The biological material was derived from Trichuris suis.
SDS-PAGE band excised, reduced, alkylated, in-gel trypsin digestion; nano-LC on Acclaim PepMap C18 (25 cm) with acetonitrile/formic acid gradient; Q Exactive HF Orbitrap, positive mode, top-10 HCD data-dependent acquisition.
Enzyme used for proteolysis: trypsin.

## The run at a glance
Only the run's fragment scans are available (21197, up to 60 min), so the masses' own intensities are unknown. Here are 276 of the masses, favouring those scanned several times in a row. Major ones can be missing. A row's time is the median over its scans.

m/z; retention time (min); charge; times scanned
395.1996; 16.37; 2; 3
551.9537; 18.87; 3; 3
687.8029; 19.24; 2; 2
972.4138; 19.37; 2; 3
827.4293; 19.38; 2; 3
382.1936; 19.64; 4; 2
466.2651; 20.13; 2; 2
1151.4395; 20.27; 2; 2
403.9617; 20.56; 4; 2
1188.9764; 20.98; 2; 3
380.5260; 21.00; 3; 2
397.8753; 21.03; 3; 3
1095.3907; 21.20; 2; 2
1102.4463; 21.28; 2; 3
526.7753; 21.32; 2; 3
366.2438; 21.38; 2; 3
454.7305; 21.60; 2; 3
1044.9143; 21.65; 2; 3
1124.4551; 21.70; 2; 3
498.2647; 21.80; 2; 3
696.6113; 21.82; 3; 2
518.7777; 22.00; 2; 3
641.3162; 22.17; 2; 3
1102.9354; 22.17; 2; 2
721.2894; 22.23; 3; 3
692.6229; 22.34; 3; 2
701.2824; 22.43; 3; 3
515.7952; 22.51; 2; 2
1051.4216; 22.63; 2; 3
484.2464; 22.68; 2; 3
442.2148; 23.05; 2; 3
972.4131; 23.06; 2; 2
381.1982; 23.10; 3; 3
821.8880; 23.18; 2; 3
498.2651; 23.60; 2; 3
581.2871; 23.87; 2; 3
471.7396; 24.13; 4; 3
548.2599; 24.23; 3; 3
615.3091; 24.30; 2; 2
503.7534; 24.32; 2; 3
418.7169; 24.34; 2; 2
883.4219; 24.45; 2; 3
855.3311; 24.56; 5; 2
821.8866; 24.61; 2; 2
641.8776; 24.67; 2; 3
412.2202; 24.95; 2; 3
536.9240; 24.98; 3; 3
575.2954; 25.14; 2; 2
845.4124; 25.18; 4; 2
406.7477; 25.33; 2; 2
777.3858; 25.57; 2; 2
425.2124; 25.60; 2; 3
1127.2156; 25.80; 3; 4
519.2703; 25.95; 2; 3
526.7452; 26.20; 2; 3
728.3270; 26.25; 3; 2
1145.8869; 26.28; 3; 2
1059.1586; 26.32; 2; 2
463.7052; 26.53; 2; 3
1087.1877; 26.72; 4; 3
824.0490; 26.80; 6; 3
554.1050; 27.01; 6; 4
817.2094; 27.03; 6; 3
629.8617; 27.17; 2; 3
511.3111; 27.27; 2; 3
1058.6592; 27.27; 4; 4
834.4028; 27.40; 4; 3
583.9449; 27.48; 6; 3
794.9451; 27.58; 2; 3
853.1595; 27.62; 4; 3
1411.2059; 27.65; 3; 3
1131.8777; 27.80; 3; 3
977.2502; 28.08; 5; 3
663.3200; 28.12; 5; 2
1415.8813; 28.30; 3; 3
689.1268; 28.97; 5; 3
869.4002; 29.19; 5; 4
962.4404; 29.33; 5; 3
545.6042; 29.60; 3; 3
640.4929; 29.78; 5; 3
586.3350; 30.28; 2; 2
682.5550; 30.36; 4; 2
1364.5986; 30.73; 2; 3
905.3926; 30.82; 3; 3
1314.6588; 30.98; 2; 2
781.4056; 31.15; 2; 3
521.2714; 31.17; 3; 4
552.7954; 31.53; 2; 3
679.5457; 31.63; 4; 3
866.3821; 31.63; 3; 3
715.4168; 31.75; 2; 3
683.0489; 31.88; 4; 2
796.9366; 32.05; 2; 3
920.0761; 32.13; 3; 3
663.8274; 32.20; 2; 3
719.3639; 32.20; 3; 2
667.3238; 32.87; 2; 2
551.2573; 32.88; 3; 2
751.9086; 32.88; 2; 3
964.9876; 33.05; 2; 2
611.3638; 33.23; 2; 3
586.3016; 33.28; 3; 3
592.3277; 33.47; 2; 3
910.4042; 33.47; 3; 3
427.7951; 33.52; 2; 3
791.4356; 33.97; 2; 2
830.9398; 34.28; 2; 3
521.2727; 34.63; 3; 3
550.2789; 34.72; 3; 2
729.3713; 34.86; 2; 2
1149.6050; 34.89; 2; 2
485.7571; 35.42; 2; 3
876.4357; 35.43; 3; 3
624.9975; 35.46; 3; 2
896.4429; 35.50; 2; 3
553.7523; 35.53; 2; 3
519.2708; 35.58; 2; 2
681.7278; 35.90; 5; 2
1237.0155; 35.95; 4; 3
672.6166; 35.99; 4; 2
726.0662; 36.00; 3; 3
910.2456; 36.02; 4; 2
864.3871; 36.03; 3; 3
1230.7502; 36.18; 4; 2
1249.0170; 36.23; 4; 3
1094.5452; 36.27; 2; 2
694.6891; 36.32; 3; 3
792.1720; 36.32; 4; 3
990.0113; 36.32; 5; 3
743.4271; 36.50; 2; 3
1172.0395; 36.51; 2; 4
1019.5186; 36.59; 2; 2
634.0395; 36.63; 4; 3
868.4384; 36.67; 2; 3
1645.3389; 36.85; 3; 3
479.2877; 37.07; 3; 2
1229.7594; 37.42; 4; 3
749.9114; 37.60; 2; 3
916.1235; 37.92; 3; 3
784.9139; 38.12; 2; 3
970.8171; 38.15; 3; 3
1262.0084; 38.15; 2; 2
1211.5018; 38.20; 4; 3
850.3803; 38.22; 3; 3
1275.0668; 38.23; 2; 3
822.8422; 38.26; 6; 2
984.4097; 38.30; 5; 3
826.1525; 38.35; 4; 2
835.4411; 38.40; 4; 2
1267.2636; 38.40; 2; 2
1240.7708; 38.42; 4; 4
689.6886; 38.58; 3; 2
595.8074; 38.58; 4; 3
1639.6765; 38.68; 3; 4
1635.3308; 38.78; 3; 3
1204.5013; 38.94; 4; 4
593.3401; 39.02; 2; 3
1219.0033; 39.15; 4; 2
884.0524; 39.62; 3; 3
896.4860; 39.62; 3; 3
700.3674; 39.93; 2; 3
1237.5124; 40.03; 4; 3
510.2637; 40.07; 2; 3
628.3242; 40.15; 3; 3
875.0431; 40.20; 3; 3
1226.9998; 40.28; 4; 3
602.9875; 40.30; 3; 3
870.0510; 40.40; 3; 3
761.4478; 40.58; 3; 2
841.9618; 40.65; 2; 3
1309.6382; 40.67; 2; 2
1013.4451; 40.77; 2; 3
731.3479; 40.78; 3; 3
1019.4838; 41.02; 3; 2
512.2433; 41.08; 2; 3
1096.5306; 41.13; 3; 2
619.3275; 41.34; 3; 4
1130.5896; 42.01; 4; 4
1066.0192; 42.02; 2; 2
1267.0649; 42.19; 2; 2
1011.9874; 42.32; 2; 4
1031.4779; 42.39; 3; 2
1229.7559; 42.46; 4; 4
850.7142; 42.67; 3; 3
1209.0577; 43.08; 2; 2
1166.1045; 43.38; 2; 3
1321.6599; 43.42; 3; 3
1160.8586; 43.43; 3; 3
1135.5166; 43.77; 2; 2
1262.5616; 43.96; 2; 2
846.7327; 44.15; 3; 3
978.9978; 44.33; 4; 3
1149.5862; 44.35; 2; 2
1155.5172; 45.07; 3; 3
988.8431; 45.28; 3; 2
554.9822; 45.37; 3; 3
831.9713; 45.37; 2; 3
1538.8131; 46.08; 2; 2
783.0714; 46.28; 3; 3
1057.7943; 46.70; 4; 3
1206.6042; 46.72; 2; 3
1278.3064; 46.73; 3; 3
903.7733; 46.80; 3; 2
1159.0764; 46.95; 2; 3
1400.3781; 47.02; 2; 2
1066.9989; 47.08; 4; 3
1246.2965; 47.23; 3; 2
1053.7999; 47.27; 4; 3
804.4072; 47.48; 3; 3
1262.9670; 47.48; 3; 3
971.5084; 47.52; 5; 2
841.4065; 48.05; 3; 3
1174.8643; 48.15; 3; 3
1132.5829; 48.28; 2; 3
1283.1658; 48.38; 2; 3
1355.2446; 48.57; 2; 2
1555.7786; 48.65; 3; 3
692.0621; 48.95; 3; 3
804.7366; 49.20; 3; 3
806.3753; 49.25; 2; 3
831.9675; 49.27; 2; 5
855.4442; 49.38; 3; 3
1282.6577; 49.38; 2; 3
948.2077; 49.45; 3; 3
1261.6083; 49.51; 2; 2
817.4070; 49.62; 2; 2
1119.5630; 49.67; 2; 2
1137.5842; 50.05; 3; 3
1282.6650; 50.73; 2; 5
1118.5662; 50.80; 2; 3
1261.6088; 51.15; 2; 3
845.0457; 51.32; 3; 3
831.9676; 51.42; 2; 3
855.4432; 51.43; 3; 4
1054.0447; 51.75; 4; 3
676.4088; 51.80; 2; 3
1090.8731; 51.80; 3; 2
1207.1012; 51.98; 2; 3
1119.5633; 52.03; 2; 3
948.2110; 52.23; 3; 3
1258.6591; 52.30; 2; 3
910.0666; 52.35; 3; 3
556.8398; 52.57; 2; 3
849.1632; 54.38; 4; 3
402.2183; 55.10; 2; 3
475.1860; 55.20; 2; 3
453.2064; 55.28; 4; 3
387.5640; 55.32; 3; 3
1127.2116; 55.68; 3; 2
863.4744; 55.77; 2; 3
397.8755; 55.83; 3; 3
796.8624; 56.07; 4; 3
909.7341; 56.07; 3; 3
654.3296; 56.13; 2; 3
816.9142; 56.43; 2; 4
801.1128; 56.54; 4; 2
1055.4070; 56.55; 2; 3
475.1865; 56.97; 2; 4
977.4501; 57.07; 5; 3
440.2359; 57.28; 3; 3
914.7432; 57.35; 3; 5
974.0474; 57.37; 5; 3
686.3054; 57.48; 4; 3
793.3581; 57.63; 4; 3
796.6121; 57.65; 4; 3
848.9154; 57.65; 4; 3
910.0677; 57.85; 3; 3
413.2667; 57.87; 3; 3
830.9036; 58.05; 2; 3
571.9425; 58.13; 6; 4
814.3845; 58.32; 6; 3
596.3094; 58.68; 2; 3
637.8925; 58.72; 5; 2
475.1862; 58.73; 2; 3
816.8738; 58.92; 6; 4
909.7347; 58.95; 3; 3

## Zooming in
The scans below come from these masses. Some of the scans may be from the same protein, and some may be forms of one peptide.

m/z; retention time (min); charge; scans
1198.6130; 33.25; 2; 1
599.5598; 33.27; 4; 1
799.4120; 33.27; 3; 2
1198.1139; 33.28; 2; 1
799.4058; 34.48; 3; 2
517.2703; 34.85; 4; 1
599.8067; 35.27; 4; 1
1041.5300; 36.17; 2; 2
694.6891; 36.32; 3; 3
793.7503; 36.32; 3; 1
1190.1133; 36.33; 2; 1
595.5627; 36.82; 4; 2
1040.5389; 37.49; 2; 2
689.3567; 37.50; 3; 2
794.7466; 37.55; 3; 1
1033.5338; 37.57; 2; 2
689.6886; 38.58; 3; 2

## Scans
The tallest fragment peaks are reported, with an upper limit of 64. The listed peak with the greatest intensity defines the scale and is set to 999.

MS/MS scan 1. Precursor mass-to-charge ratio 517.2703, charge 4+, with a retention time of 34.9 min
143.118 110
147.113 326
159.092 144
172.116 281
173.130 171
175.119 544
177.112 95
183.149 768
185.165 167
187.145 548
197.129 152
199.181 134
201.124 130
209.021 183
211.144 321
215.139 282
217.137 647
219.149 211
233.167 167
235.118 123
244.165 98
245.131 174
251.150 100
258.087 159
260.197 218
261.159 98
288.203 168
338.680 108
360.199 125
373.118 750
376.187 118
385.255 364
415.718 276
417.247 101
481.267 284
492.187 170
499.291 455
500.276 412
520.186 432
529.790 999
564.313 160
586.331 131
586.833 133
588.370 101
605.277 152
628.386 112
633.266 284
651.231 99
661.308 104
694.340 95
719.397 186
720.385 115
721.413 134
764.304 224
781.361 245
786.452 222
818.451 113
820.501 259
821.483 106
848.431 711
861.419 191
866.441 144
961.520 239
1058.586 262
Possible sequences:
  MIPC(cam)DFILPIETHNPIR	0.90
Fragment assignments: 175.119 (y1), 217.137 (a2), 245.131 (b2), 288.203 (y2), 360.199 (y6-H2O++), 373.118 (int PC(cam)D), 376.187 (int DFI), 385.255 (y3), 481.267 (y8-H2O++), 499.291 (y4), 520.186 (int PC(cam)DF), 529.790 (y9-H2O++), 586.331 (y10-H2O++), 586.833 (y10-NH3++), 633.266 (int PC(cam)DFI), 719.397 (y6-H2O), 720.385 (y6-NH3), 764.304 (b6), 848.431 (y7-H2O), 866.441 (y7), 961.520 (y8-H2O), 1058.586 (y9-H2O)

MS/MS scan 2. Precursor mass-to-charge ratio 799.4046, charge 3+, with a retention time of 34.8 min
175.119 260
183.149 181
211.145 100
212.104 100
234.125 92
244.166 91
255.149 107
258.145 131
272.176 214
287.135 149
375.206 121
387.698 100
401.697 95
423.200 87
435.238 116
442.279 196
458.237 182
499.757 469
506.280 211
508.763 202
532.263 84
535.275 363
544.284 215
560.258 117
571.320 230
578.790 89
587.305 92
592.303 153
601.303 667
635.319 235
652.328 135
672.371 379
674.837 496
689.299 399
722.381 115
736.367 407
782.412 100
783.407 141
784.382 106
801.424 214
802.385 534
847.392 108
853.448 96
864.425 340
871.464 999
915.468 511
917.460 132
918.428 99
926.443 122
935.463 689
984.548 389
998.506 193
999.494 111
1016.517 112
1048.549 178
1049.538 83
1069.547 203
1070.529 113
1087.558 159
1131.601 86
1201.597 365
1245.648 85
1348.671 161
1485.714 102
Possible sequences:
  N(deam)GLHHEILTANFLAQTEALM(ox)R	0.95
Fragment assignments: 175.119 (y1), 212.104 (b4++), 258.145 (a3), 287.135 (int TAN), 375.206 (int NFL), 401.697 (b7++), 423.200 (b4), 435.238 (y3), 442.279 (y4-CH4SO), 458.237 (b8++), 499.757 (b9-H2O++), 506.280 (y4), 508.763 (b9++), 532.263 (a5), 535.275 (b10-H2O++), 544.284 (b10++), 560.258 (b5), 571.320 (y5-CH4SO), 592.303 (b11-H2O++), 601.303 (b11++), 635.319 (y5), 672.371 (y6-CH4SO), 674.837 (b12++), 689.299 (b6), 722.381 (b13-H2O++), 736.367 (y6), 784.382 (b7-H2O), 802.385 (b7), 847.392 (y7-NH3), 864.425 (y7), 871.464 (y8-CH4SO), 915.468 (b8), 917.460 (y8-H2O), 918.428 (y8-NH3), 935.463 (y8), 984.548 (y9-CH4SO), 998.506 (b9-H2O), 999.494 (b9-NH3), 1016.517 (b9), 1048.549 (y9), 1069.547 (b10-H2O), 1070.529 (b10-NH3), 1087.558 (b10), 1201.597 (b11), 1348.671 (b12)

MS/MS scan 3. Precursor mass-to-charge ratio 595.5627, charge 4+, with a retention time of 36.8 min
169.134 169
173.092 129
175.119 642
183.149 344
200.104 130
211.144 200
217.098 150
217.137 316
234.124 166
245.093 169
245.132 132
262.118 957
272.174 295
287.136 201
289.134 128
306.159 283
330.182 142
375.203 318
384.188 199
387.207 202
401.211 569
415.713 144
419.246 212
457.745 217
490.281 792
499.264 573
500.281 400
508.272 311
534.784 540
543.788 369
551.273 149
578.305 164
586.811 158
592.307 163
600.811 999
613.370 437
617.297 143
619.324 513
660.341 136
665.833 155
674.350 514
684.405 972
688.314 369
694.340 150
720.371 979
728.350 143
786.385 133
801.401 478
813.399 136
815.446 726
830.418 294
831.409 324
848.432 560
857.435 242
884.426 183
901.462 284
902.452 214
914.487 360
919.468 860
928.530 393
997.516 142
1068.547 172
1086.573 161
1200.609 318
Possible sequences:
  NGLHHEILTANFLAQTEALMR	0.99
Fragment assignments: 173.092 (int TA), 175.119 (y1), 200.104 (int AQ), 217.137 (int LM-CO), 234.124 (int NF-CO), 245.132 (int LM), 262.118 (int NF), 287.136 (int TAN), 289.134 (y2-NH3), 306.159 (y2), 375.203 (int NFL), 415.713 (y7-H2O++), 419.246 (y3), 457.745 (b8++), 490.281 (y4), 499.264 (b9-H2O++), 508.272 (b9++), 534.784 (b10-H2O++), 543.788 (b10++), 600.811 (b11++), 619.324 (y5), 665.833 (b12-NH3++), 674.350 (b12++), 688.314 (b6), 720.371 (y6), 801.401 (b7), 831.409 (y7-NH3), 848.432 (y7), 901.462 (y8-H2O), 902.452 (y8-NH3), 914.487 (b8), 919.468 (y8), 997.516 (b9-H2O), 1068.547 (b10-H2O), 1086.573 (b10), 1200.609 (b11)

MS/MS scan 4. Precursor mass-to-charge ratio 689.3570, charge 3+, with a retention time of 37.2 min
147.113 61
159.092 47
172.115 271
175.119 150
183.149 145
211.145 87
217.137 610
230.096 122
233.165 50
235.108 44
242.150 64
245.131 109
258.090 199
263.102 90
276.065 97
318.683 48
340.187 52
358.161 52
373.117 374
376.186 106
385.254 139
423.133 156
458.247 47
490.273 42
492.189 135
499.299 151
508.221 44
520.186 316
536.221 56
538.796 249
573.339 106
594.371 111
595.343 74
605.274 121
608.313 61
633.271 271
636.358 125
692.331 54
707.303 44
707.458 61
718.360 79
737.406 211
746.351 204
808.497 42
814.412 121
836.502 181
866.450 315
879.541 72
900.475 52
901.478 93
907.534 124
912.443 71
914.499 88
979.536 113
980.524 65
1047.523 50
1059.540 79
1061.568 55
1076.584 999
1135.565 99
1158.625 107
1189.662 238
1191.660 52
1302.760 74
The same neutral mass as scan 1, in a different charge state, but 2 min later. The peaks in common include that scan's b2, y1, y3, y4 and y7.
Possible sequences:
  MIPC(cam)DFILPIETHNPIR	0.99
Fragment assignments: 175.119 (y1), 183.149 (int IP-CO), 211.145 (int IP), 217.137 (a2), 230.096 (int PC(cam)-CO), 235.108 (int DF-CO), 245.131 (b2), 258.090 (int PC(cam)), 263.102 (int DF), 276.065 (int C(cam)D), 318.683 (y5++), 340.187 (int PIE), 373.117 (int PC(cam)D), 376.186 (int DFI), 385.254 (y3), 423.133 (int C(cam)DF), 490.273 (y8++), 499.299 (y4), 520.186 (int PC(cam)DF), 536.221 (int C(cam)DFI), 538.796 (y9++), 595.343 (y10++), 633.271 (int PC(cam)DFI), 636.358 (y5), 737.406 (y6), 746.351 (int PC(cam)DFIL), 866.450 (y7), 979.536 (y8), 1076.584 (y9), 1189.662 (y10), 1302.760 (y11)

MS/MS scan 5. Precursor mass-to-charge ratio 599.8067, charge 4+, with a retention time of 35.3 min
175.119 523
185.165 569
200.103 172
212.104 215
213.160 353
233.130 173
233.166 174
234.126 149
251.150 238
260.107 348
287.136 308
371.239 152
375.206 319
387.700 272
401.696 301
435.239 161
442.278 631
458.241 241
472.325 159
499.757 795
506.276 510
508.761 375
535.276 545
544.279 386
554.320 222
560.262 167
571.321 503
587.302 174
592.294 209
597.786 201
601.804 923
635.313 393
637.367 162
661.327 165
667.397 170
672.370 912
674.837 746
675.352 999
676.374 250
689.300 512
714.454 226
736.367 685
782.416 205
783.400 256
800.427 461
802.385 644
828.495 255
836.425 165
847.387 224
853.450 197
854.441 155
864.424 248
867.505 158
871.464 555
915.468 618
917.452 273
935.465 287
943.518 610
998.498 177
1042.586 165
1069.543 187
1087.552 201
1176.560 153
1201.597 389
Same neutral mass as scan 2, in a different charge state and at about the same time. Shared peaks include scan 2's b12++, y1, y3, y4, y5, y6, y7 and y8.
Possible sequences:
  N(deam)GLHHEILTANFLAQTEALM(ox)R	0.85
  none of these	0.15
Fragment assignments: 175.119 (y1), 200.103 (int AQ), 212.104 (b4++), 251.150 (int LH), 287.136 (int TAN), 371.239 (y3-CH4SO), 375.206 (int NFL), 401.696 (b7++), 435.239 (y3), 442.278 (y4-CH4SO), 458.241 (b8++), 499.757 (b9-H2O++), 506.276 (y4), 508.761 (b9++), 535.276 (b10-H2O++), 544.279 (b10++), 560.262 (b5), 571.321 (y5-CH4SO), 592.294 (b11-H2O++), 635.313 (y5), 672.370 (y6-CH4SO), 674.837 (b12++), 689.300 (b6), 736.367 (y6), 800.427 (y7-CH4SO), 802.385 (b7), 864.424 (y7), 871.464 (y8-CH4SO), 915.468 (b8), 917.452 (y8-H2O), 935.465 (y8), 998.498 (b9-H2O), 1069.543 (b10-H2O), 1087.552 (b10), 1201.597 (b11)

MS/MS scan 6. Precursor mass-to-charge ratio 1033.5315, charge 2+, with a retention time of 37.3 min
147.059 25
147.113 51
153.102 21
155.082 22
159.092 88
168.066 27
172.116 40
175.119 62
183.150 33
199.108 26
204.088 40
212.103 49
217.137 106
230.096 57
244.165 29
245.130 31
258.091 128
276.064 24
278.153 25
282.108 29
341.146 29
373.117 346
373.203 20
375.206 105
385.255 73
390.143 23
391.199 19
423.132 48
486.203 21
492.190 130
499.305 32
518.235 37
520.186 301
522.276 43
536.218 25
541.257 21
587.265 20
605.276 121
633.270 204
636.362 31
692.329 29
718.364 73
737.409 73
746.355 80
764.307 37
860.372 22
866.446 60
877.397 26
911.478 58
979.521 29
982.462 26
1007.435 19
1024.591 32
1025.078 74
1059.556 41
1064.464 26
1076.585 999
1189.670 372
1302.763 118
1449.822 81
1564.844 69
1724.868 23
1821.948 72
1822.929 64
The same neutral mass as scan 4, in a different charge state and at about the same time. Recurring here: scan 4's y4, y5, y6, y7, y8, y9, y10 and y11.
Possible sequences:
  MIPC(cam)DFILPIETHNPIR	0.99
Fragment assignments: 175.119 (y1), 212.103 (int NP), 217.137 (a2), 230.096 (int PC(cam)-CO), 245.130 (b2), 258.091 (int PC(cam)), 276.064 (int C(cam)D), 373.117 (int PC(cam)D), 385.255 (y3), 423.132 (int C(cam)DF), 486.203 (int IPC(cam)D), 499.305 (y4), 520.186 (int PC(cam)DF), 536.218 (int C(cam)DFI), 633.270 (int PC(cam)DFI), 636.362 (y5), 737.409 (y6), 746.355 (int PC(cam)DFIL), 764.307 (b6), 866.446 (y7), 877.397 (b7), 911.478 (y15++), 979.521 (y8), 1059.556 (y9-NH3), 1076.585 (y9), 1189.670 (y10), 1302.763 (y11), 1449.822 (y12), 1564.844 (y13), 1724.868 (y14), 1821.948 (y15)

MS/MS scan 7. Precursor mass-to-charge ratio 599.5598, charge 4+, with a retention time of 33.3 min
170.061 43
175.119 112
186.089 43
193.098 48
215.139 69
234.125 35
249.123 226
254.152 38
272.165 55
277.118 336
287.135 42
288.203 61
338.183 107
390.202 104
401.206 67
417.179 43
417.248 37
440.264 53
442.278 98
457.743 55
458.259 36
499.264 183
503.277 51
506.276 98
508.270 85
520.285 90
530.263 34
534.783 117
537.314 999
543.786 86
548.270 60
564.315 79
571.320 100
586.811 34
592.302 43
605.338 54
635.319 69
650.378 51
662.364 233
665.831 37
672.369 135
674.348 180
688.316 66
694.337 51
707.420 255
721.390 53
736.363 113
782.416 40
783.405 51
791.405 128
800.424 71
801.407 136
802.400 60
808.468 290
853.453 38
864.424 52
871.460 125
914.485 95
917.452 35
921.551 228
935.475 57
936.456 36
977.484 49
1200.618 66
Compared with scan 2, the neutral mass is about 0.98 Da lighter. The peaks in common include scan 2's y1, y4, y5, y6, y7 and y8. Moved by the same mass, divided by the ion's charge: that scan's b6 to 688.316, b7 to 801.407, b7++ to 401.206, b8 to 914.485, b8++ to 457.743.
Possible sequences:
  NGLHHEILTANFLAQTEALM(ox)R	0.99
Fragment assignments: 175.119 (y1), 287.135 (int TAN), 401.206 (b7++), 442.278 (y4-CH4SO), 457.743 (b8++), 499.264 (b9-H2O++), 506.276 (y4), 508.270 (b9++), 534.783 (b10-H2O++), 543.786 (b10++), 571.320 (y5-CH4SO), 592.302 (b11-NH3++), 635.319 (y5), 665.831 (b12-NH3++), 672.369 (y6-CH4SO), 674.348 (b12++), 688.316 (b6), 736.363 (y6), 783.405 (b7-H2O), 800.424 (y7-CH4SO), 801.407 (b7), 864.424 (y7), 871.460 (y8-CH4SO), 914.485 (b8), 917.452 (y8-H2O), 935.475 (y8), 936.456 (b17-H2O++), 1200.618 (b11)

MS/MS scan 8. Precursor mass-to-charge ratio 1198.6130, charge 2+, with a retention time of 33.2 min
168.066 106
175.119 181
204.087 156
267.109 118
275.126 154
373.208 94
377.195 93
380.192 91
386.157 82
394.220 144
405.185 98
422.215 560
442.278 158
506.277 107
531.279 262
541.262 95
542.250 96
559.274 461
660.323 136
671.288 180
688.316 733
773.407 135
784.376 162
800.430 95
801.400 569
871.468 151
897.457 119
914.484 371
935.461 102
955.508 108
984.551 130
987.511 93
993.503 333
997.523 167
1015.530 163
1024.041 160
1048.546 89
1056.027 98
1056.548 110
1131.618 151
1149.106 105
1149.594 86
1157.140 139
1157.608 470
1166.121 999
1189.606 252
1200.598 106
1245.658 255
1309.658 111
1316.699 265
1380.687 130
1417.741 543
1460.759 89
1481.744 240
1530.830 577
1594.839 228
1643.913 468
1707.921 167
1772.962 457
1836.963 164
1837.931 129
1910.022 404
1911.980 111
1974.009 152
Possible sequences:
  NGLHHEILTANFLAQTEALM(ox)R with an M+1 precursor	0.99
Fragment assignments: 175.119 (y1), 267.109 (int HE), 275.126 (int HH), 380.192 (int HEI), 394.220 (a4), 405.185 (b4-NH3), 422.215 (b4), 442.278 (y4-CH4SO), 506.277 (y4), 531.279 (a5), 541.262 (b5-H2O), 542.250 (b5-NH3), 559.274 (b5), 660.323 (a6), 671.288 (b6-NH3), 688.316 (b6), 773.407 (a7), 784.376 (b7-NH3), 800.430 (y7-CH4SO), 801.400 (b7), 871.468 (y8-CH4SO), 897.457 (b8-NH3), 914.484 (b8), 935.461 (y8), 955.508 (y17-CH4SO++), 984.551 (y9-CH4SO), 987.511 (y17++), 997.523 (b9-H2O), 1015.530 (b9), 1048.546 (y9), 1131.618 (y10-CH4SO), 1166.121 (p-CH4SO++), 1189.606 (p-NH3++), 1245.658 (y11-CH4SO), 1309.658 (y11), 1316.699 (y12-CH4SO), 1380.687 (y12), 1417.741 (y13-CH4SO), 1460.759 (b13), 1481.744 (y13), 1530.830 (y14-CH4SO), 1594.839 (y14), 1643.913 (y15-CH4SO), 1707.921 (y15), 1772.962 (y16-CH4SO), 1836.963 (y16), 1910.022 (y17-CH4SO), 1974.009 (y17)

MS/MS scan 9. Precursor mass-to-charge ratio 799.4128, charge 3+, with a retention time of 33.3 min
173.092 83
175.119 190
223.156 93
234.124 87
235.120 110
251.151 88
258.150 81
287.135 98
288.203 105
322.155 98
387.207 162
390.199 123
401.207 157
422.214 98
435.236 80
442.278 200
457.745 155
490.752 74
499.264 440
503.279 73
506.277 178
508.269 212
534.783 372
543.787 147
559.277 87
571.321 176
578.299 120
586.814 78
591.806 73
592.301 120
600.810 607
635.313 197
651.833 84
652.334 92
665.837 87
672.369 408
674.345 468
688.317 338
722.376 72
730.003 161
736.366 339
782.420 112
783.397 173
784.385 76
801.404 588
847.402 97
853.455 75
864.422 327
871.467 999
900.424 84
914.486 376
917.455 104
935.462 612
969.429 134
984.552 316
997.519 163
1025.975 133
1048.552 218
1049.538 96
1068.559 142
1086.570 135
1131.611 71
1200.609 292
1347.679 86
Possible sequences:
  NGLHHEILTANFLAQTEALM(ox)R with an M+1 precursor	0.99
Fragment assignments: 173.092 (int TA), 175.119 (y1), 223.156 (int LH-CO), 251.151 (int LH), 287.135 (int TAN), 322.155 (y2), 401.207 (b7++), 422.214 (b4), 435.236 (y3), 442.278 (y4-CH4SO), 457.745 (b8++), 499.264 (b9-H2O++), 506.277 (y4), 508.269 (b9++), 534.783 (b10-H2O++), 543.787 (b10++), 559.277 (b5), 571.321 (y5-CH4SO), 591.806 (b11-H2O++), 592.301 (b11-NH3++), 600.810 (b11++), 635.313 (y5), 665.837 (b12-NH3++), 672.369 (y6-CH4SO), 674.345 (b12++), 688.317 (b6), 722.376 (b13-NH3++), 736.366 (y6), 783.397 (b7-H2O), 784.385 (b7-NH3), 801.404 (b7), 847.402 (y7-NH3), 864.422 (y7), 871.467 (y8-CH4SO), 914.486 (b8), 917.455 (y8-H2O), 935.462 (y8), 984.552 (y9-CH4SO), 997.519 (b9-H2O), 1048.552 (y9), 1068.559 (b10-H2O), 1086.570 (b10), 1131.611 (y10-CH4SO), 1200.609 (b11), 1347.679 (b12)

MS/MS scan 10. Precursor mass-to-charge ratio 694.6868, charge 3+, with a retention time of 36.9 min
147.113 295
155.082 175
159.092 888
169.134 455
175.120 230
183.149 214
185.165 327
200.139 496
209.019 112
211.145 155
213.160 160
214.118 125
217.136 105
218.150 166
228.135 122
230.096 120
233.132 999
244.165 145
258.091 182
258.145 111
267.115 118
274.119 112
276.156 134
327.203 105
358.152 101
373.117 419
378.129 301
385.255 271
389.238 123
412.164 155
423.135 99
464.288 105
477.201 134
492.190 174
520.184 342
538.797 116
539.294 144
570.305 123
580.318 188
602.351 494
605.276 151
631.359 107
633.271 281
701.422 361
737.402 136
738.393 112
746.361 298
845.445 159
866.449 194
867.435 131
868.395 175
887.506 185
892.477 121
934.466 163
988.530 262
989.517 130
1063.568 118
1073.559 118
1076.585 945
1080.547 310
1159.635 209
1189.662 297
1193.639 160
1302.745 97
Against scan 1, this peptide measures about 15.99 Da heavier. Recurring here: that scan's y1, y3 and y7.
Possible sequences:
  M(ox)IPC(cam)DFILPIETHNPIR	0.90
Fragment assignments: 175.120 (y1), 233.132 (a2), 373.117 (int PC(cam)D), 385.255 (y3), 423.135 (int C(cam)DF), 520.184 (int PC(cam)DF), 538.797 (y9++), 539.294 (y9++ isotope), 633.271 (int PC(cam)DFI), 737.402 (y6), 866.449 (y7), 1076.585 (y9), 1189.662 (y10), 1302.745 (y11)
Looks chimeric with: VLYGHPANIDLWVGGVLEK (3+, m/z 694.05): 147.113 (y1), 213.160 (b2), 276.156 (y2), 389.238 (y3), 570.305 (b5), 602.351 (y6), 701.422 (y7), 738.393 (b7), 1080.547 (b10)

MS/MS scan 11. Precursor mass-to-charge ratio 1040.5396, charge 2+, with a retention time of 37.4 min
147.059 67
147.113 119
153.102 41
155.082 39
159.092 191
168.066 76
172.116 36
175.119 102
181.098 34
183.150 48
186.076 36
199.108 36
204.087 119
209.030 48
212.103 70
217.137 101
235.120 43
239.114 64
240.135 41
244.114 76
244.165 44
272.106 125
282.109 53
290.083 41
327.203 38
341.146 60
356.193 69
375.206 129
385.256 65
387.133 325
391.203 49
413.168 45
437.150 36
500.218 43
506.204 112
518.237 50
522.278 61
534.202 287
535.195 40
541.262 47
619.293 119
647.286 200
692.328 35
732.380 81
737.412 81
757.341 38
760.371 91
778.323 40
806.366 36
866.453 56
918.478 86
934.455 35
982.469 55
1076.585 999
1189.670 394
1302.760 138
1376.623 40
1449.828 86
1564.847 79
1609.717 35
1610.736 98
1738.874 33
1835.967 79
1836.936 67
Relative to scan 1, this peptide measures about 14.01 Da heavier. Recurring here: that scan's y1, y3 and y7. Shifted by that mass: that scan's b6 to 778.323.
Possible sequences:
  MIPC(pam)DFILPIETHNPIR	0.90
Fragment assignments: 175.119 (y1), 217.137 (a2), 385.256 (y3), 387.133 (int PC(pam)D), 437.150 (int C(pam)DF), 500.218 (int IPC(pam)D), 534.202 (int PC(pam)DF), 647.286 (int PC(pam)DFI), 737.412 (y6), 760.371 (int PC(pam)DFIL), 778.323 (b6), 866.453 (y7), 918.478 (y15++), 1076.585 (y9), 1189.670 (y10), 1302.760 (y11), 1449.828 (y12), 1564.847 (y13), 1738.874 (y14), 1835.967 (y15)

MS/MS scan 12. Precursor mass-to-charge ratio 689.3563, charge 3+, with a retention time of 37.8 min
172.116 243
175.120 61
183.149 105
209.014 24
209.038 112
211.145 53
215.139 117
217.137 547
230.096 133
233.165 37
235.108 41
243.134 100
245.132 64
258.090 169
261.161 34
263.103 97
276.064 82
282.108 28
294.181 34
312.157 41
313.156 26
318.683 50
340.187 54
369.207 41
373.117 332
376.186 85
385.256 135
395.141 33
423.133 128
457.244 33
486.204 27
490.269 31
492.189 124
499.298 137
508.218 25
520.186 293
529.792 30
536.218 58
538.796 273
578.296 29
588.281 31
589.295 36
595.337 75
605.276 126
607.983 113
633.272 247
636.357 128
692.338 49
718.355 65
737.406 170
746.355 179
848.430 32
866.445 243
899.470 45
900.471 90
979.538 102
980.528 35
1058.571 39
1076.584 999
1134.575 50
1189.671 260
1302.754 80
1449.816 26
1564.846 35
The same neutral mass as scan 6, in a different charge state and at about the same time. Shared peaks include scan 6's y6, y7, y8, y9, y10, y11, y12 and y13.
Possible sequences:
  MIPC(cam)DFILPIETHNPIR	0.99
Fragment assignments: 175.120 (y1), 183.149 (int IP-CO), 211.145 (int IP), 215.139 (int IE-CO), 217.137 (a2), 230.096 (int PC(cam)-CO), 233.165 (int FI-CO), 235.108 (int DF-CO), 243.134 (int IE), 245.132 (b2), 258.090 (int PC(cam)), 261.161 (int FI), 263.103 (int DF), 276.064 (int C(cam)D), 318.683 (y5++), 340.187 (int PIE), 369.207 (y6++), 373.117 (int PC(cam)D), 376.186 (int DFI), 385.256 (y3), 423.133 (int C(cam)DF), 486.204 (int IPC(cam)D), 490.269 (y8++), 499.298 (y4), 520.186 (int PC(cam)DF), 529.792 (y9-H2O++), 536.218 (int C(cam)DFI), 538.796 (y9++), 578.296 (int PIETH), 595.337 (y10++), 607.983 (y15+++), 633.272 (int PC(cam)DFI), 636.357 (y5), 692.338 (int PIETHN), 737.406 (y6), 746.355 (int PC(cam)DFIL), 848.430 (y7-H2O), 866.445 (y7), 979.538 (y8), 1058.571 (y9-H2O), 1076.584 (y9), 1189.671 (y10), 1302.754 (y11), 1449.816 (y12), 1564.846 (y13)

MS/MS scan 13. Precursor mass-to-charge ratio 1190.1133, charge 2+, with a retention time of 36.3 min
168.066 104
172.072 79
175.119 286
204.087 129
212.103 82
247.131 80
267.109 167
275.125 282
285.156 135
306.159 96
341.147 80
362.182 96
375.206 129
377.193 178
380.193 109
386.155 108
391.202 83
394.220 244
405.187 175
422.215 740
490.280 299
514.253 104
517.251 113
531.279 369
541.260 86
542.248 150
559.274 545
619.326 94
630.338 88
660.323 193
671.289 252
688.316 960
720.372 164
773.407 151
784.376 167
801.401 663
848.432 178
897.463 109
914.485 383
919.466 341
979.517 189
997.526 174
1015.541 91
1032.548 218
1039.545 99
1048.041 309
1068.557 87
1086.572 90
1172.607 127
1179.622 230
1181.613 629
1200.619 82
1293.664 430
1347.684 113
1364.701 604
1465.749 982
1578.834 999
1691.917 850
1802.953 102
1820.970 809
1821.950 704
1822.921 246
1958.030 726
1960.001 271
Same neutral mass as scan 3, in a different charge state and at about the same time. Shared peaks include that scan's b11, y1, y2, y4, y5, y6, y7 and y8.
Possible sequences:
  NGLHHEILTANFLAQTEALMR	0.99
Fragment assignments: 172.072 (b2), 175.119 (y1), 247.131 (int HH-CO), 267.109 (int HE), 275.125 (int HH), 285.156 (b3), 306.159 (y2), 362.182 (int HEI-H2O), 375.206 (int NFL), 380.193 (int HEI), 394.220 (a4), 405.187 (b4-NH3), 422.215 (b4), 490.280 (y4), 517.251 (int LHHE), 531.279 (a5), 541.260 (b5-H2O), 542.248 (b5-NH3), 559.274 (b5), 619.326 (y5), 660.323 (a6), 671.289 (b6-NH3), 688.316 (b6), 720.372 (y6), 773.407 (a7), 784.376 (b7-NH3), 801.401 (b7), 848.432 (y7), 897.463 (b8-NH3), 914.485 (b8), 919.466 (y8), 979.517 (y17++), 997.526 (b9-H2O), 1015.541 (b9), 1032.548 (y9), 1048.041 (y18++), 1068.557 (b10-H2O), 1086.572 (b10), 1179.622 (y10), 1181.613 (p-NH3++), 1200.619 (b11), 1293.664 (y11), 1347.684 (b12), 1364.701 (y12), 1465.749 (y13), 1578.834 (y14), 1691.917 (y15), 1802.953 (y16-H2O), 1820.970 (y16), 1958.030 (y17)

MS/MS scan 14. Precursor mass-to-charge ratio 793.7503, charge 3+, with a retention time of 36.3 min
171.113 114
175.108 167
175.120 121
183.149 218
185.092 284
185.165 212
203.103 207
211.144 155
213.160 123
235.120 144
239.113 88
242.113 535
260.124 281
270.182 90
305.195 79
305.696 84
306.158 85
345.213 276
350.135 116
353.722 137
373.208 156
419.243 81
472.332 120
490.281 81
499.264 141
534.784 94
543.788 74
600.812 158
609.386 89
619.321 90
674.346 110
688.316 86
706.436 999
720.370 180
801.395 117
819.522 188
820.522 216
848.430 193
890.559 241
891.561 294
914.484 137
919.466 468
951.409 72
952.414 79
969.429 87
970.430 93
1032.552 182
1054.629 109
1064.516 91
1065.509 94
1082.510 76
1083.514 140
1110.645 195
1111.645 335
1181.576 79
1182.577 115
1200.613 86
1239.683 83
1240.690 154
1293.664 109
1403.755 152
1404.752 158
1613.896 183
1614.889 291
The same neutral mass as scan 3, in a different charge state. Recurring here: that scan's y1, y2, y3, y4, y5, y6, y7 and y8.
Possible sequences:
  NGLHHEILTANFLAQTEALMR	0.99
Fragment assignments: 175.120 (y1), 306.158 (y2), 419.243 (y3), 490.281 (y4), 499.264 (b9-H2O++), 534.784 (b10-H2O++), 543.788 (b10++), 600.812 (b11++), 619.321 (y5), 674.346 (b12++), 688.316 (b6), 720.370 (y6), 801.395 (b7), 848.430 (y7), 914.484 (b8), 919.466 (y8), 1032.552 (y9), 1200.613 (b11), 1293.664 (y11)
Looks chimeric with: TTGIVLDSGDGVTHTVPIYEGYALPHAILR (4+, m/z 792.17): 203.103 (b2), 260.124 (b3), 373.208 (b4), 609.386 (y5), 706.436 (y6), 819.522 (y7), 890.559 (y8), 1110.645 (y10), 1239.683 (y11)

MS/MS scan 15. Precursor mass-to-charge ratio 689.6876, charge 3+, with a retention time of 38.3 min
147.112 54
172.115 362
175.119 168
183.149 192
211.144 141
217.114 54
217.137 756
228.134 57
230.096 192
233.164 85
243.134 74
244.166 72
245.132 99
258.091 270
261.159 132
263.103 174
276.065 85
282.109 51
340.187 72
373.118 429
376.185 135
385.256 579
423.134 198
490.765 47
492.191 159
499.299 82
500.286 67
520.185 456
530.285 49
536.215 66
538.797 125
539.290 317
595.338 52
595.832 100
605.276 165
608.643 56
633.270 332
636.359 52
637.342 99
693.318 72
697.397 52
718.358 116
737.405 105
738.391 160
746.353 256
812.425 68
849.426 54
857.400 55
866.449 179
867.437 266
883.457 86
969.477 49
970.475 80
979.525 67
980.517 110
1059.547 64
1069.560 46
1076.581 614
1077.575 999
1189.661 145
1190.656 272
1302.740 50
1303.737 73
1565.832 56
Relative to scan 1, the neutral mass is about 0.99 Da heavier. Recurring here: that scan's b2, y1 and y3. Shifted by that mass: scan 1's y4 to 500.286, y7 to 867.437.
Possible sequences:
  MIPC(cam)DFILPIETHN(deam)PIR	0.95
Fragment assignments: 175.119 (y1), 183.149 (int IP-CO), 211.144 (int IP), 217.137 (a2), 230.096 (int PC(cam)-CO), 233.164 (int FI-CO), 243.134 (int IE), 245.132 (b2), 258.091 (int PC(cam)), 261.159 (int FI), 263.103 (int DF), 276.065 (int C(cam)D), 340.187 (int PIE), 373.118 (int PC(cam)D), 376.185 (int DFI), 385.256 (y3), 423.134 (int C(cam)DF), 490.765 (y8++), 500.286 (y4), 520.185 (int PC(cam)DF), 530.285 (y9-H2O++), 536.215 (int C(cam)DFI), 539.290 (y9++), 595.832 (y10++), 633.270 (int PC(cam)DFI), 637.342 (y5), 693.318 (int PIETHN(deam)), 738.391 (y6), 746.353 (int PC(cam)DFIL), 849.426 (y7-H2O), 867.437 (y7), 980.517 (y8), 1059.547 (y9-H2O), 1077.575 (y9), 1190.656 (y10), 1303.737 (y11), 1565.832 (y13)

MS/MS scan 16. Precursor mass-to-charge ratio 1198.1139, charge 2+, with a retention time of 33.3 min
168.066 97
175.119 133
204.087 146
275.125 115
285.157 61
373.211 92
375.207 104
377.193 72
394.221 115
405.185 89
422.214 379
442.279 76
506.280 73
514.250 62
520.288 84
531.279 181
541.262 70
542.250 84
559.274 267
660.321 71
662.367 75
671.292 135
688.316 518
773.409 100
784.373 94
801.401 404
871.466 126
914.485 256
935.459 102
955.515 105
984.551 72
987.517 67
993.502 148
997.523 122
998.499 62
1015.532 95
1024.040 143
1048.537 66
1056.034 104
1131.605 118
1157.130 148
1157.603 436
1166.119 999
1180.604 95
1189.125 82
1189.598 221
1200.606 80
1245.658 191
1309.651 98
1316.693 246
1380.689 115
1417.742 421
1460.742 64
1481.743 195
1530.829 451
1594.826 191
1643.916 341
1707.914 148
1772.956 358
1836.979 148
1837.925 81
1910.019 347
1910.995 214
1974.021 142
The same neutral mass as scan 7, in a different charge state and at about the same time. The peaks in common include that scan's b6, b7, b8, b11, y1, y4 and y8.
Possible sequences:
  NGLHHEILTANFLAQTEALM(ox)R	0.99
Fragment assignments: 175.119 (y1), 275.125 (int HH), 285.157 (b3), 394.221 (a4), 405.185 (b4-NH3), 422.214 (b4), 442.279 (y4-CH4SO), 506.280 (y4), 531.279 (a5), 541.262 (b5-H2O), 542.250 (b5-NH3), 559.274 (b5), 660.321 (a6), 671.292 (b6-NH3), 688.316 (b6), 773.409 (a7), 784.373 (b7-NH3), 801.401 (b7), 871.466 (y8-CH4SO), 914.485 (b8), 935.459 (y8), 955.515 (y17-CH4SO++), 984.551 (y9-CH4SO), 987.517 (y17++), 997.523 (b9-H2O), 998.499 (b9-NH3), 1015.532 (b9), 1024.040 (y18-CH4SO++), 1048.537 (y9), 1056.034 (y18++), 1166.119 (p-CH4SO++), 1189.125 (p-H2O++), 1189.598 (p-NH3++), 1200.606 (b11), 1245.658 (y11-CH4SO), 1309.651 (y11), 1316.693 (y12-CH4SO), 1380.689 (y12), 1417.742 (y13-CH4SO), 1460.742 (b13), 1481.743 (y13), 1530.829 (y14-CH4SO), 1594.826 (y14), 1643.916 (y15-CH4SO), 1707.914 (y15), 1772.956 (y16-CH4SO), 1836.979 (y16), 1910.019 (y17-CH4SO), 1974.021 (y17)

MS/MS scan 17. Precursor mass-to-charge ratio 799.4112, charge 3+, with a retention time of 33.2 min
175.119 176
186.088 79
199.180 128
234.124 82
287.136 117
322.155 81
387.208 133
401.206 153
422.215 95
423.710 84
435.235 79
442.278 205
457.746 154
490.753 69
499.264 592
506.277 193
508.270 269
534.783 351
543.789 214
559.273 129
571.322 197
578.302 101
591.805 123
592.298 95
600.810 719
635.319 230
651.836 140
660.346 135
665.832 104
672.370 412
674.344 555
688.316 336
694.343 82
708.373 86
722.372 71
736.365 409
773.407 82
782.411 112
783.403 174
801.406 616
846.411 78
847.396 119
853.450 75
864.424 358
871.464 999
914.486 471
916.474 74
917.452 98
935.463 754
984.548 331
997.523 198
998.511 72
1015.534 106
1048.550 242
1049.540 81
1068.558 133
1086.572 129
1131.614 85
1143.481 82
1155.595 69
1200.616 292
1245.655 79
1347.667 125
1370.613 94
Possible sequences:
  NGLHHEILTANFLAQTEALM(ox)R with an M+1 precursor	0.99
Fragment assignments: 175.119 (y1), 186.088 (int AN), 287.136 (int TAN), 322.155 (y2), 401.206 (b7++), 422.215 (b4), 423.710 (y7-H2O++), 435.235 (y3), 442.278 (y4-CH4SO), 457.746 (b8++), 499.264 (b9-H2O++), 506.277 (y4), 508.270 (b9++), 534.783 (b10-H2O++), 543.789 (b10++), 559.273 (b5), 571.322 (y5-CH4SO), 591.805 (b11-H2O++), 592.298 (b11-NH3++), 600.810 (b11++), 635.319 (y5), 665.832 (b12-NH3++), 672.370 (y6-CH4SO), 674.344 (b12++), 688.316 (b6), 722.372 (b13-NH3++), 736.365 (y6), 773.407 (a7), 801.406 (b7), 846.411 (y7-H2O), 847.396 (y7-NH3), 864.424 (y7), 871.464 (y8-CH4SO), 914.486 (b8), 917.452 (y8-H2O), 935.463 (y8), 984.548 (y9-CH4SO), 997.523 (b9-H2O), 998.511 (b9-NH3), 1015.534 (b9), 1048.550 (y9), 1068.558 (b10-H2O), 1086.572 (b10), 1131.614 (y10-CH4SO), 1200.616 (b11), 1245.655 (y11-CH4SO)

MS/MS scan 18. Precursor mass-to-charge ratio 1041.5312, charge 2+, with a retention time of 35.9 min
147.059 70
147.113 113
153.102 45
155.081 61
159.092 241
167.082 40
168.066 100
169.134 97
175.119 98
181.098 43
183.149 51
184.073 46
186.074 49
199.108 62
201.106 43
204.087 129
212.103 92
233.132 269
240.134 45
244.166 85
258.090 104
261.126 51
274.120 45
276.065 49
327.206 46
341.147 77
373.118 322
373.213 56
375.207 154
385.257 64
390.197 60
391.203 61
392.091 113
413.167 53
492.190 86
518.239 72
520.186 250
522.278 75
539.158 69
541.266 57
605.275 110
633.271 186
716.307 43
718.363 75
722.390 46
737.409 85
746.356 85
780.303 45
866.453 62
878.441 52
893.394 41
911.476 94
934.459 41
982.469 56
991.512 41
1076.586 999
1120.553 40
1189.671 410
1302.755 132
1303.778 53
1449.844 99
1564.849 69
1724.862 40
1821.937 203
Same neutral mass as scan 10, in a different charge state. The peaks in common include that scan's y1, y3, y6, y7, y9, y10 and y11.
Possible sequences:
  M(ox)IPC(cam)DFILPIETHNPIR	0.99
Fragment assignments: 175.119 (y1), 212.103 (int NP), 233.132 (a2), 258.090 (int PC(cam)), 261.126 (b2), 276.065 (int C(cam)D), 373.118 (int PC(cam)D), 385.257 (y3), 520.186 (int PC(cam)DF), 633.271 (int PC(cam)DFI), 716.307 (b6-CH4SO), 737.409 (y6), 746.356 (int PC(cam)DFIL), 780.303 (b6), 866.453 (y7), 893.394 (b7), 911.476 (y15++), 1076.586 (y9), 1189.671 (y10), 1302.755 (y11), 1449.844 (y12), 1564.849 (y13), 1724.862 (y14), 1821.937 (y15)

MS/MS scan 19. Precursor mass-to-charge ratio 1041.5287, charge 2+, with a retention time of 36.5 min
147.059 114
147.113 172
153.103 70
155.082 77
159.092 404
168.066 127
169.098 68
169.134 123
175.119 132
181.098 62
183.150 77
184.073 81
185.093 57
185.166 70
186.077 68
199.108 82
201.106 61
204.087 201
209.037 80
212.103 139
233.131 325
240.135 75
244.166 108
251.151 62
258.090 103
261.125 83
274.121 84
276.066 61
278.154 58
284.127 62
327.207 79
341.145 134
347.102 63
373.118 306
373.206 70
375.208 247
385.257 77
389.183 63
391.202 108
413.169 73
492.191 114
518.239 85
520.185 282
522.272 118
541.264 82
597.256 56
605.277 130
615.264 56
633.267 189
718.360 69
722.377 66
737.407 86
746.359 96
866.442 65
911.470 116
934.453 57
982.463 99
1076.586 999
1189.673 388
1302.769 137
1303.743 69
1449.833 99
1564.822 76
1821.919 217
Same neutral mass as scan 10, in a different charge state and at about the same time. Recurring here: that scan's y1, y3, y6, y7, y9, y10 and y11.
Possible sequences:
  M(ox)IPC(cam)DFILPIETHNPIR	0.99
Fragment assignments: 175.119 (y1), 233.131 (a2), 261.125 (b2), 373.118 (int PC(cam)D), 385.257 (y3), 520.185 (int PC(cam)DF), 633.267 (int PC(cam)DFI), 737.407 (y6), 746.359 (int PC(cam)DFIL), 866.442 (y7), 911.470 (y15++), 1076.586 (y9), 1189.673 (y10), 1302.769 (y11), 1449.833 (y12), 1564.822 (y13), 1821.919 (y15)

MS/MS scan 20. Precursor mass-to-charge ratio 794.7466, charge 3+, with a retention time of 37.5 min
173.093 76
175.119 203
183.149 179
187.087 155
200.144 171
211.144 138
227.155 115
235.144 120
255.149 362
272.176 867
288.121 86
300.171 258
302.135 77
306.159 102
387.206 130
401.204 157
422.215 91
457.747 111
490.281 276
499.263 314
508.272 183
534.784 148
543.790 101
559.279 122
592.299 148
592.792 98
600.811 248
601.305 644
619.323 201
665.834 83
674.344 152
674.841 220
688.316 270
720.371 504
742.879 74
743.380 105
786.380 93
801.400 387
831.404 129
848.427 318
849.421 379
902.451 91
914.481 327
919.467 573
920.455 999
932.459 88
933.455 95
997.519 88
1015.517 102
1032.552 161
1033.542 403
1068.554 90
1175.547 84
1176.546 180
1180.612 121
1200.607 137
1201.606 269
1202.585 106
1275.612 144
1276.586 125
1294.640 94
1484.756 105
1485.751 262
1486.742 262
Possible sequences:
  NGLHHEILTANFLAQTEALMR with an M+3 precursor	0.40
  NGLHHEILTAN(deam)FLAQTEALMR with an M+2 precursor	0.30
  NGLHHEILTANFLAQ(deam)TEALMR with an M+2 precursor	0.25
Fragment assignments, assuming the first: 173.093 (int TA), 175.119 (y1), 302.135 (int TEA), 306.159 (y2), 401.204 (b7++), 422.215 (b4), 457.747 (b8++), 490.281 (y4), 499.263 (b9-H2O++), 508.272 (b9++), 534.784 (b10-H2O++), 543.790 (b10++), 559.279 (b5), 592.299 (b11-NH3++), 600.811 (b11++), 619.323 (y5), 665.834 (b12-NH3++), 674.344 (b12++), 674.841 (b12++ isotope), 688.316 (b6), 720.371 (y6), 801.400 (b7), 831.404 (y7-NH3), 848.427 (y7), 902.451 (y8-NH3), 914.481 (b8), 919.467 (y8), 997.519 (b9-H2O), 1032.552 (y9), 1068.554 (b10-H2O), 1200.607 (b11), 1201.606 (b11 isotope)

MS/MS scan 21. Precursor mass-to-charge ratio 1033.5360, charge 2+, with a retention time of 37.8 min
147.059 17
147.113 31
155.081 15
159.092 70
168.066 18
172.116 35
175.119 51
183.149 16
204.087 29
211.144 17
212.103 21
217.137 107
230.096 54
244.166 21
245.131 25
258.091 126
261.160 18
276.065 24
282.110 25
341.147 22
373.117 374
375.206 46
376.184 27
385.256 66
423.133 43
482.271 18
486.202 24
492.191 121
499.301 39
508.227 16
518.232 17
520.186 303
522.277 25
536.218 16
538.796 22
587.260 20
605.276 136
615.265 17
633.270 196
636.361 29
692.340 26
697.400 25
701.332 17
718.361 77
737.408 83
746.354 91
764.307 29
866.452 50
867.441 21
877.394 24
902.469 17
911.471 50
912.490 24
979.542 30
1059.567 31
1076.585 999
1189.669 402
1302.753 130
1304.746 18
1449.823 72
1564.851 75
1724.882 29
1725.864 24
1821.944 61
Same neutral mass as scan 1, at another charge, but 3 min later. Recurring here: that scan's b2, b6, y1, y3, y4 and y7.
Possible sequences:
  MIPC(cam)DFILPIETHNPIR	0.99
Fragment assignments: 175.119 (y1), 183.149 (int IP-CO), 211.144 (int IP), 212.103 (int NP), 217.137 (a2), 230.096 (int PC(cam)-CO), 245.131 (b2), 258.091 (int PC(cam)), 261.160 (int FI), 276.065 (int C(cam)D), 373.117 (int PC(cam)D), 376.184 (int DFI), 385.256 (y3), 423.133 (int C(cam)DF), 482.271 (y4-NH3), 486.202 (int IPC(cam)D), 499.301 (y4), 520.186 (int PC(cam)DF), 536.218 (int C(cam)DFI), 538.796 (y9++), 633.270 (int PC(cam)DFI), 636.361 (y5), 692.340 (int PIETHN), 737.408 (y6), 746.354 (int PC(cam)DFIL), 764.307 (b6), 866.452 (y7), 877.394 (b7), 902.469 (y15-H2O++), 911.471 (y15++), 979.542 (y8), 1059.567 (y9-NH3), 1076.585 (y9), 1189.669 (y10), 1302.753 (y11), 1449.823 (y12), 1564.851 (y13), 1724.882 (y14), 1821.944 (y15)

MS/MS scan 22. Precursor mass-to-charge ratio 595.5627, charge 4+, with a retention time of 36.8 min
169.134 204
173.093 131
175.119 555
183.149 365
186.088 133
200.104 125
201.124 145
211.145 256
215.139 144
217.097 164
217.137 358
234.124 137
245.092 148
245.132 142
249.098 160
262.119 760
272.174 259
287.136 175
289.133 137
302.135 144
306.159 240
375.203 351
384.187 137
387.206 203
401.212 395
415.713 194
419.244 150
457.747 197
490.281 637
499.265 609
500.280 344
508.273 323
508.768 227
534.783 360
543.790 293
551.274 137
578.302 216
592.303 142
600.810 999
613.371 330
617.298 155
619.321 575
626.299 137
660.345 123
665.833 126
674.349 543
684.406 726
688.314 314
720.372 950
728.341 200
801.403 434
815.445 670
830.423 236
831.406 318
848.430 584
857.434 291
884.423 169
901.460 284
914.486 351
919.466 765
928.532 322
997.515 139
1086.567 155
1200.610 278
The same precursor as scan 3 and at about the same time. Recurring here: scan 3's y1, y2, y3, y4, y5, y6, y7 and y8.
Possible sequences:
  NGLHHEILTANFLAQTEALMR	0.99
Fragment assignments: 173.093 (int TA), 175.119 (y1), 186.088 (int AN), 200.104 (int AQ), 215.139 (int LT), 217.137 (int LM-CO), 234.124 (int NF-CO), 245.132 (int LM), 262.119 (int NF), 287.136 (int TAN), 289.133 (y2-NH3), 302.135 (int TEA), 306.159 (y2), 375.203 (int NFL), 415.713 (y7-H2O++), 419.244 (y3), 457.747 (b8++), 490.281 (y4), 499.265 (b9-H2O++), 508.273 (b9++), 534.783 (b10-H2O++), 543.790 (b10++), 592.303 (b11-NH3++), 600.810 (b11++), 619.321 (y5), 665.833 (b12-NH3++), 674.349 (b12++), 688.314 (b6), 720.372 (y6), 801.403 (b7), 830.423 (b15++), 831.406 (y7-NH3), 848.430 (y7), 901.460 (y8-H2O), 914.486 (b8), 919.466 (y8), 997.515 (b9-H2O), 1086.567 (b10), 1200.610 (b11)

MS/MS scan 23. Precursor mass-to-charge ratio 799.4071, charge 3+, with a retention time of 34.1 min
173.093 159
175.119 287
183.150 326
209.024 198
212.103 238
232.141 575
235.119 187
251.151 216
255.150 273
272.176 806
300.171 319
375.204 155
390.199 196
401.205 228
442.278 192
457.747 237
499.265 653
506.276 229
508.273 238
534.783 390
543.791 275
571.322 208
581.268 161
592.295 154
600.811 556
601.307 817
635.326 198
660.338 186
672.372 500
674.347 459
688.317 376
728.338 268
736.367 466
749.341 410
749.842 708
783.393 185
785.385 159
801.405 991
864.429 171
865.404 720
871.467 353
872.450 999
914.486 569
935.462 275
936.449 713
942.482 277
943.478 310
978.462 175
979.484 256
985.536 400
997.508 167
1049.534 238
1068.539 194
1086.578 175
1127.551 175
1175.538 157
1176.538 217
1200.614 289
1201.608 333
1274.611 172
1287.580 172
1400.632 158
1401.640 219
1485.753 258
Same neutral mass as scan 5, in a different charge state. A modification may sit on another residue here, which would move the fragments between the two sites. Recurring here: that scan's y1, y4, y5 and y6.
Possible sequences:
  NGLHHEILTANFLAQ(deam)TEALM(ox)R	0.98
Fragment assignments: 173.093 (int TA), 175.119 (y1), 251.151 (int LH), 375.204 (int NFL), 401.205 (b7++), 442.278 (y4-CH4SO), 457.747 (b8++), 499.265 (b9-H2O++), 506.276 (y4), 508.273 (b9++), 534.783 (b10-H2O++), 543.791 (b10++), 571.322 (y5-CH4SO), 592.295 (b11-NH3++), 600.811 (b11++), 601.307 (b11++ isotope), 635.326 (y5), 672.372 (y6-CH4SO), 674.347 (b12++), 688.317 (b6), 736.367 (y6), 783.393 (b7-H2O), 801.405 (b7), 865.404 (y7), 872.450 (b16-H2O++), 914.486 (b8), 936.449 (y8), 979.484 (y17-NH3++), 985.536 (y9-CH4SO), 1049.534 (y9), 1086.578 (b10), 1200.614 (b11), 1201.608 (b11 isotope)

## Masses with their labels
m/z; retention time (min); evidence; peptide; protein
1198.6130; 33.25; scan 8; NGLHHEILTANFLAQTEALM(ox)R with an M+1 precursor; Glucose-6-phosphate isomerase (A0A085M671)
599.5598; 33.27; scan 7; NGLHHEILTANFLAQTEALM(ox)R; Glucose-6-phosphate isomerase (A0A085M671)
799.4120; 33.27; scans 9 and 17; NGLHHEILTANFLAQTEALM(ox)R with an M+1 precursor; Glucose-6-phosphate isomerase (A0A085M671)
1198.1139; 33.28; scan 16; NGLHHEILTANFLAQTEALM(ox)R; Glucose-6-phosphate isomerase (A0A085M671)
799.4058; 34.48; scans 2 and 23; NGLHHEILTANFLAQ(deam)TEALM(ox)R; Glucose-6-phosphate isomerase (A0A085M671)
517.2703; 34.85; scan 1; MIPC(cam)DFILPIETHNPIR; Glucose-6-phosphate isomerase (A0A085M671)
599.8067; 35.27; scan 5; N(deam)GLHHEILTANFLAQTEALM(ox)R; Glucose-6-phosphate isomerase (A0A085M671)
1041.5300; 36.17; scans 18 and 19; M(ox)IPC(cam)DFILPIETHNPIR; Glucose-6-phosphate isomerase (A0A085M671)
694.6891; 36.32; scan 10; M(ox)IPC(cam)DFILPIETHNPIR; Glucose-6-phosphate isomerase (A0A085M671)
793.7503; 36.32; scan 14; NGLHHEILTANFLAQTEALMR; Glucose-6-phosphate isomerase (A0A085M671)
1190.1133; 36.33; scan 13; NGLHHEILTANFLAQTEALMR; Glucose-6-phosphate isomerase (A0A085M671)
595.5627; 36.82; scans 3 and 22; NGLHHEILTANFLAQTEALMR; Glucose-6-phosphate isomerase (A0A085M671)
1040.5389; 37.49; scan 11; MIPC(pam)DFILPIETHNPIR; Glucose-6-phosphate isomerase (A0A085M671)
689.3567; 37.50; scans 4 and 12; MIPC(cam)DFILPIETHNPIR; Glucose-6-phosphate isomerase (A0A085M671)
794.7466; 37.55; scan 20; NGLHHEILTANFLAQTEALMR with an M+3 precursor (uncertain); Glucose-6-phosphate isomerase (A0A085M671)
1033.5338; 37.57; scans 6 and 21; MIPC(cam)DFILPIETHNPIR; Glucose-6-phosphate isomerase (A0A085M671)
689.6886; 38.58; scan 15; MIPC(cam)DFILPIETHN(deam)PIR; Glucose-6-phosphate isomerase (A0A085M671)

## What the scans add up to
- Scans 1, 2, 3, 4, 5, 6, 7, 8, 9, 10, 11, 12, 13, 14, 15, 16, 17, 18, 19, 20, 21, 22 and 23: 2 peptides of Glucose-6-phosphate isomerase (M513_06373, A0A085M671). These scans cover residues 551-588 of its 1108 residues.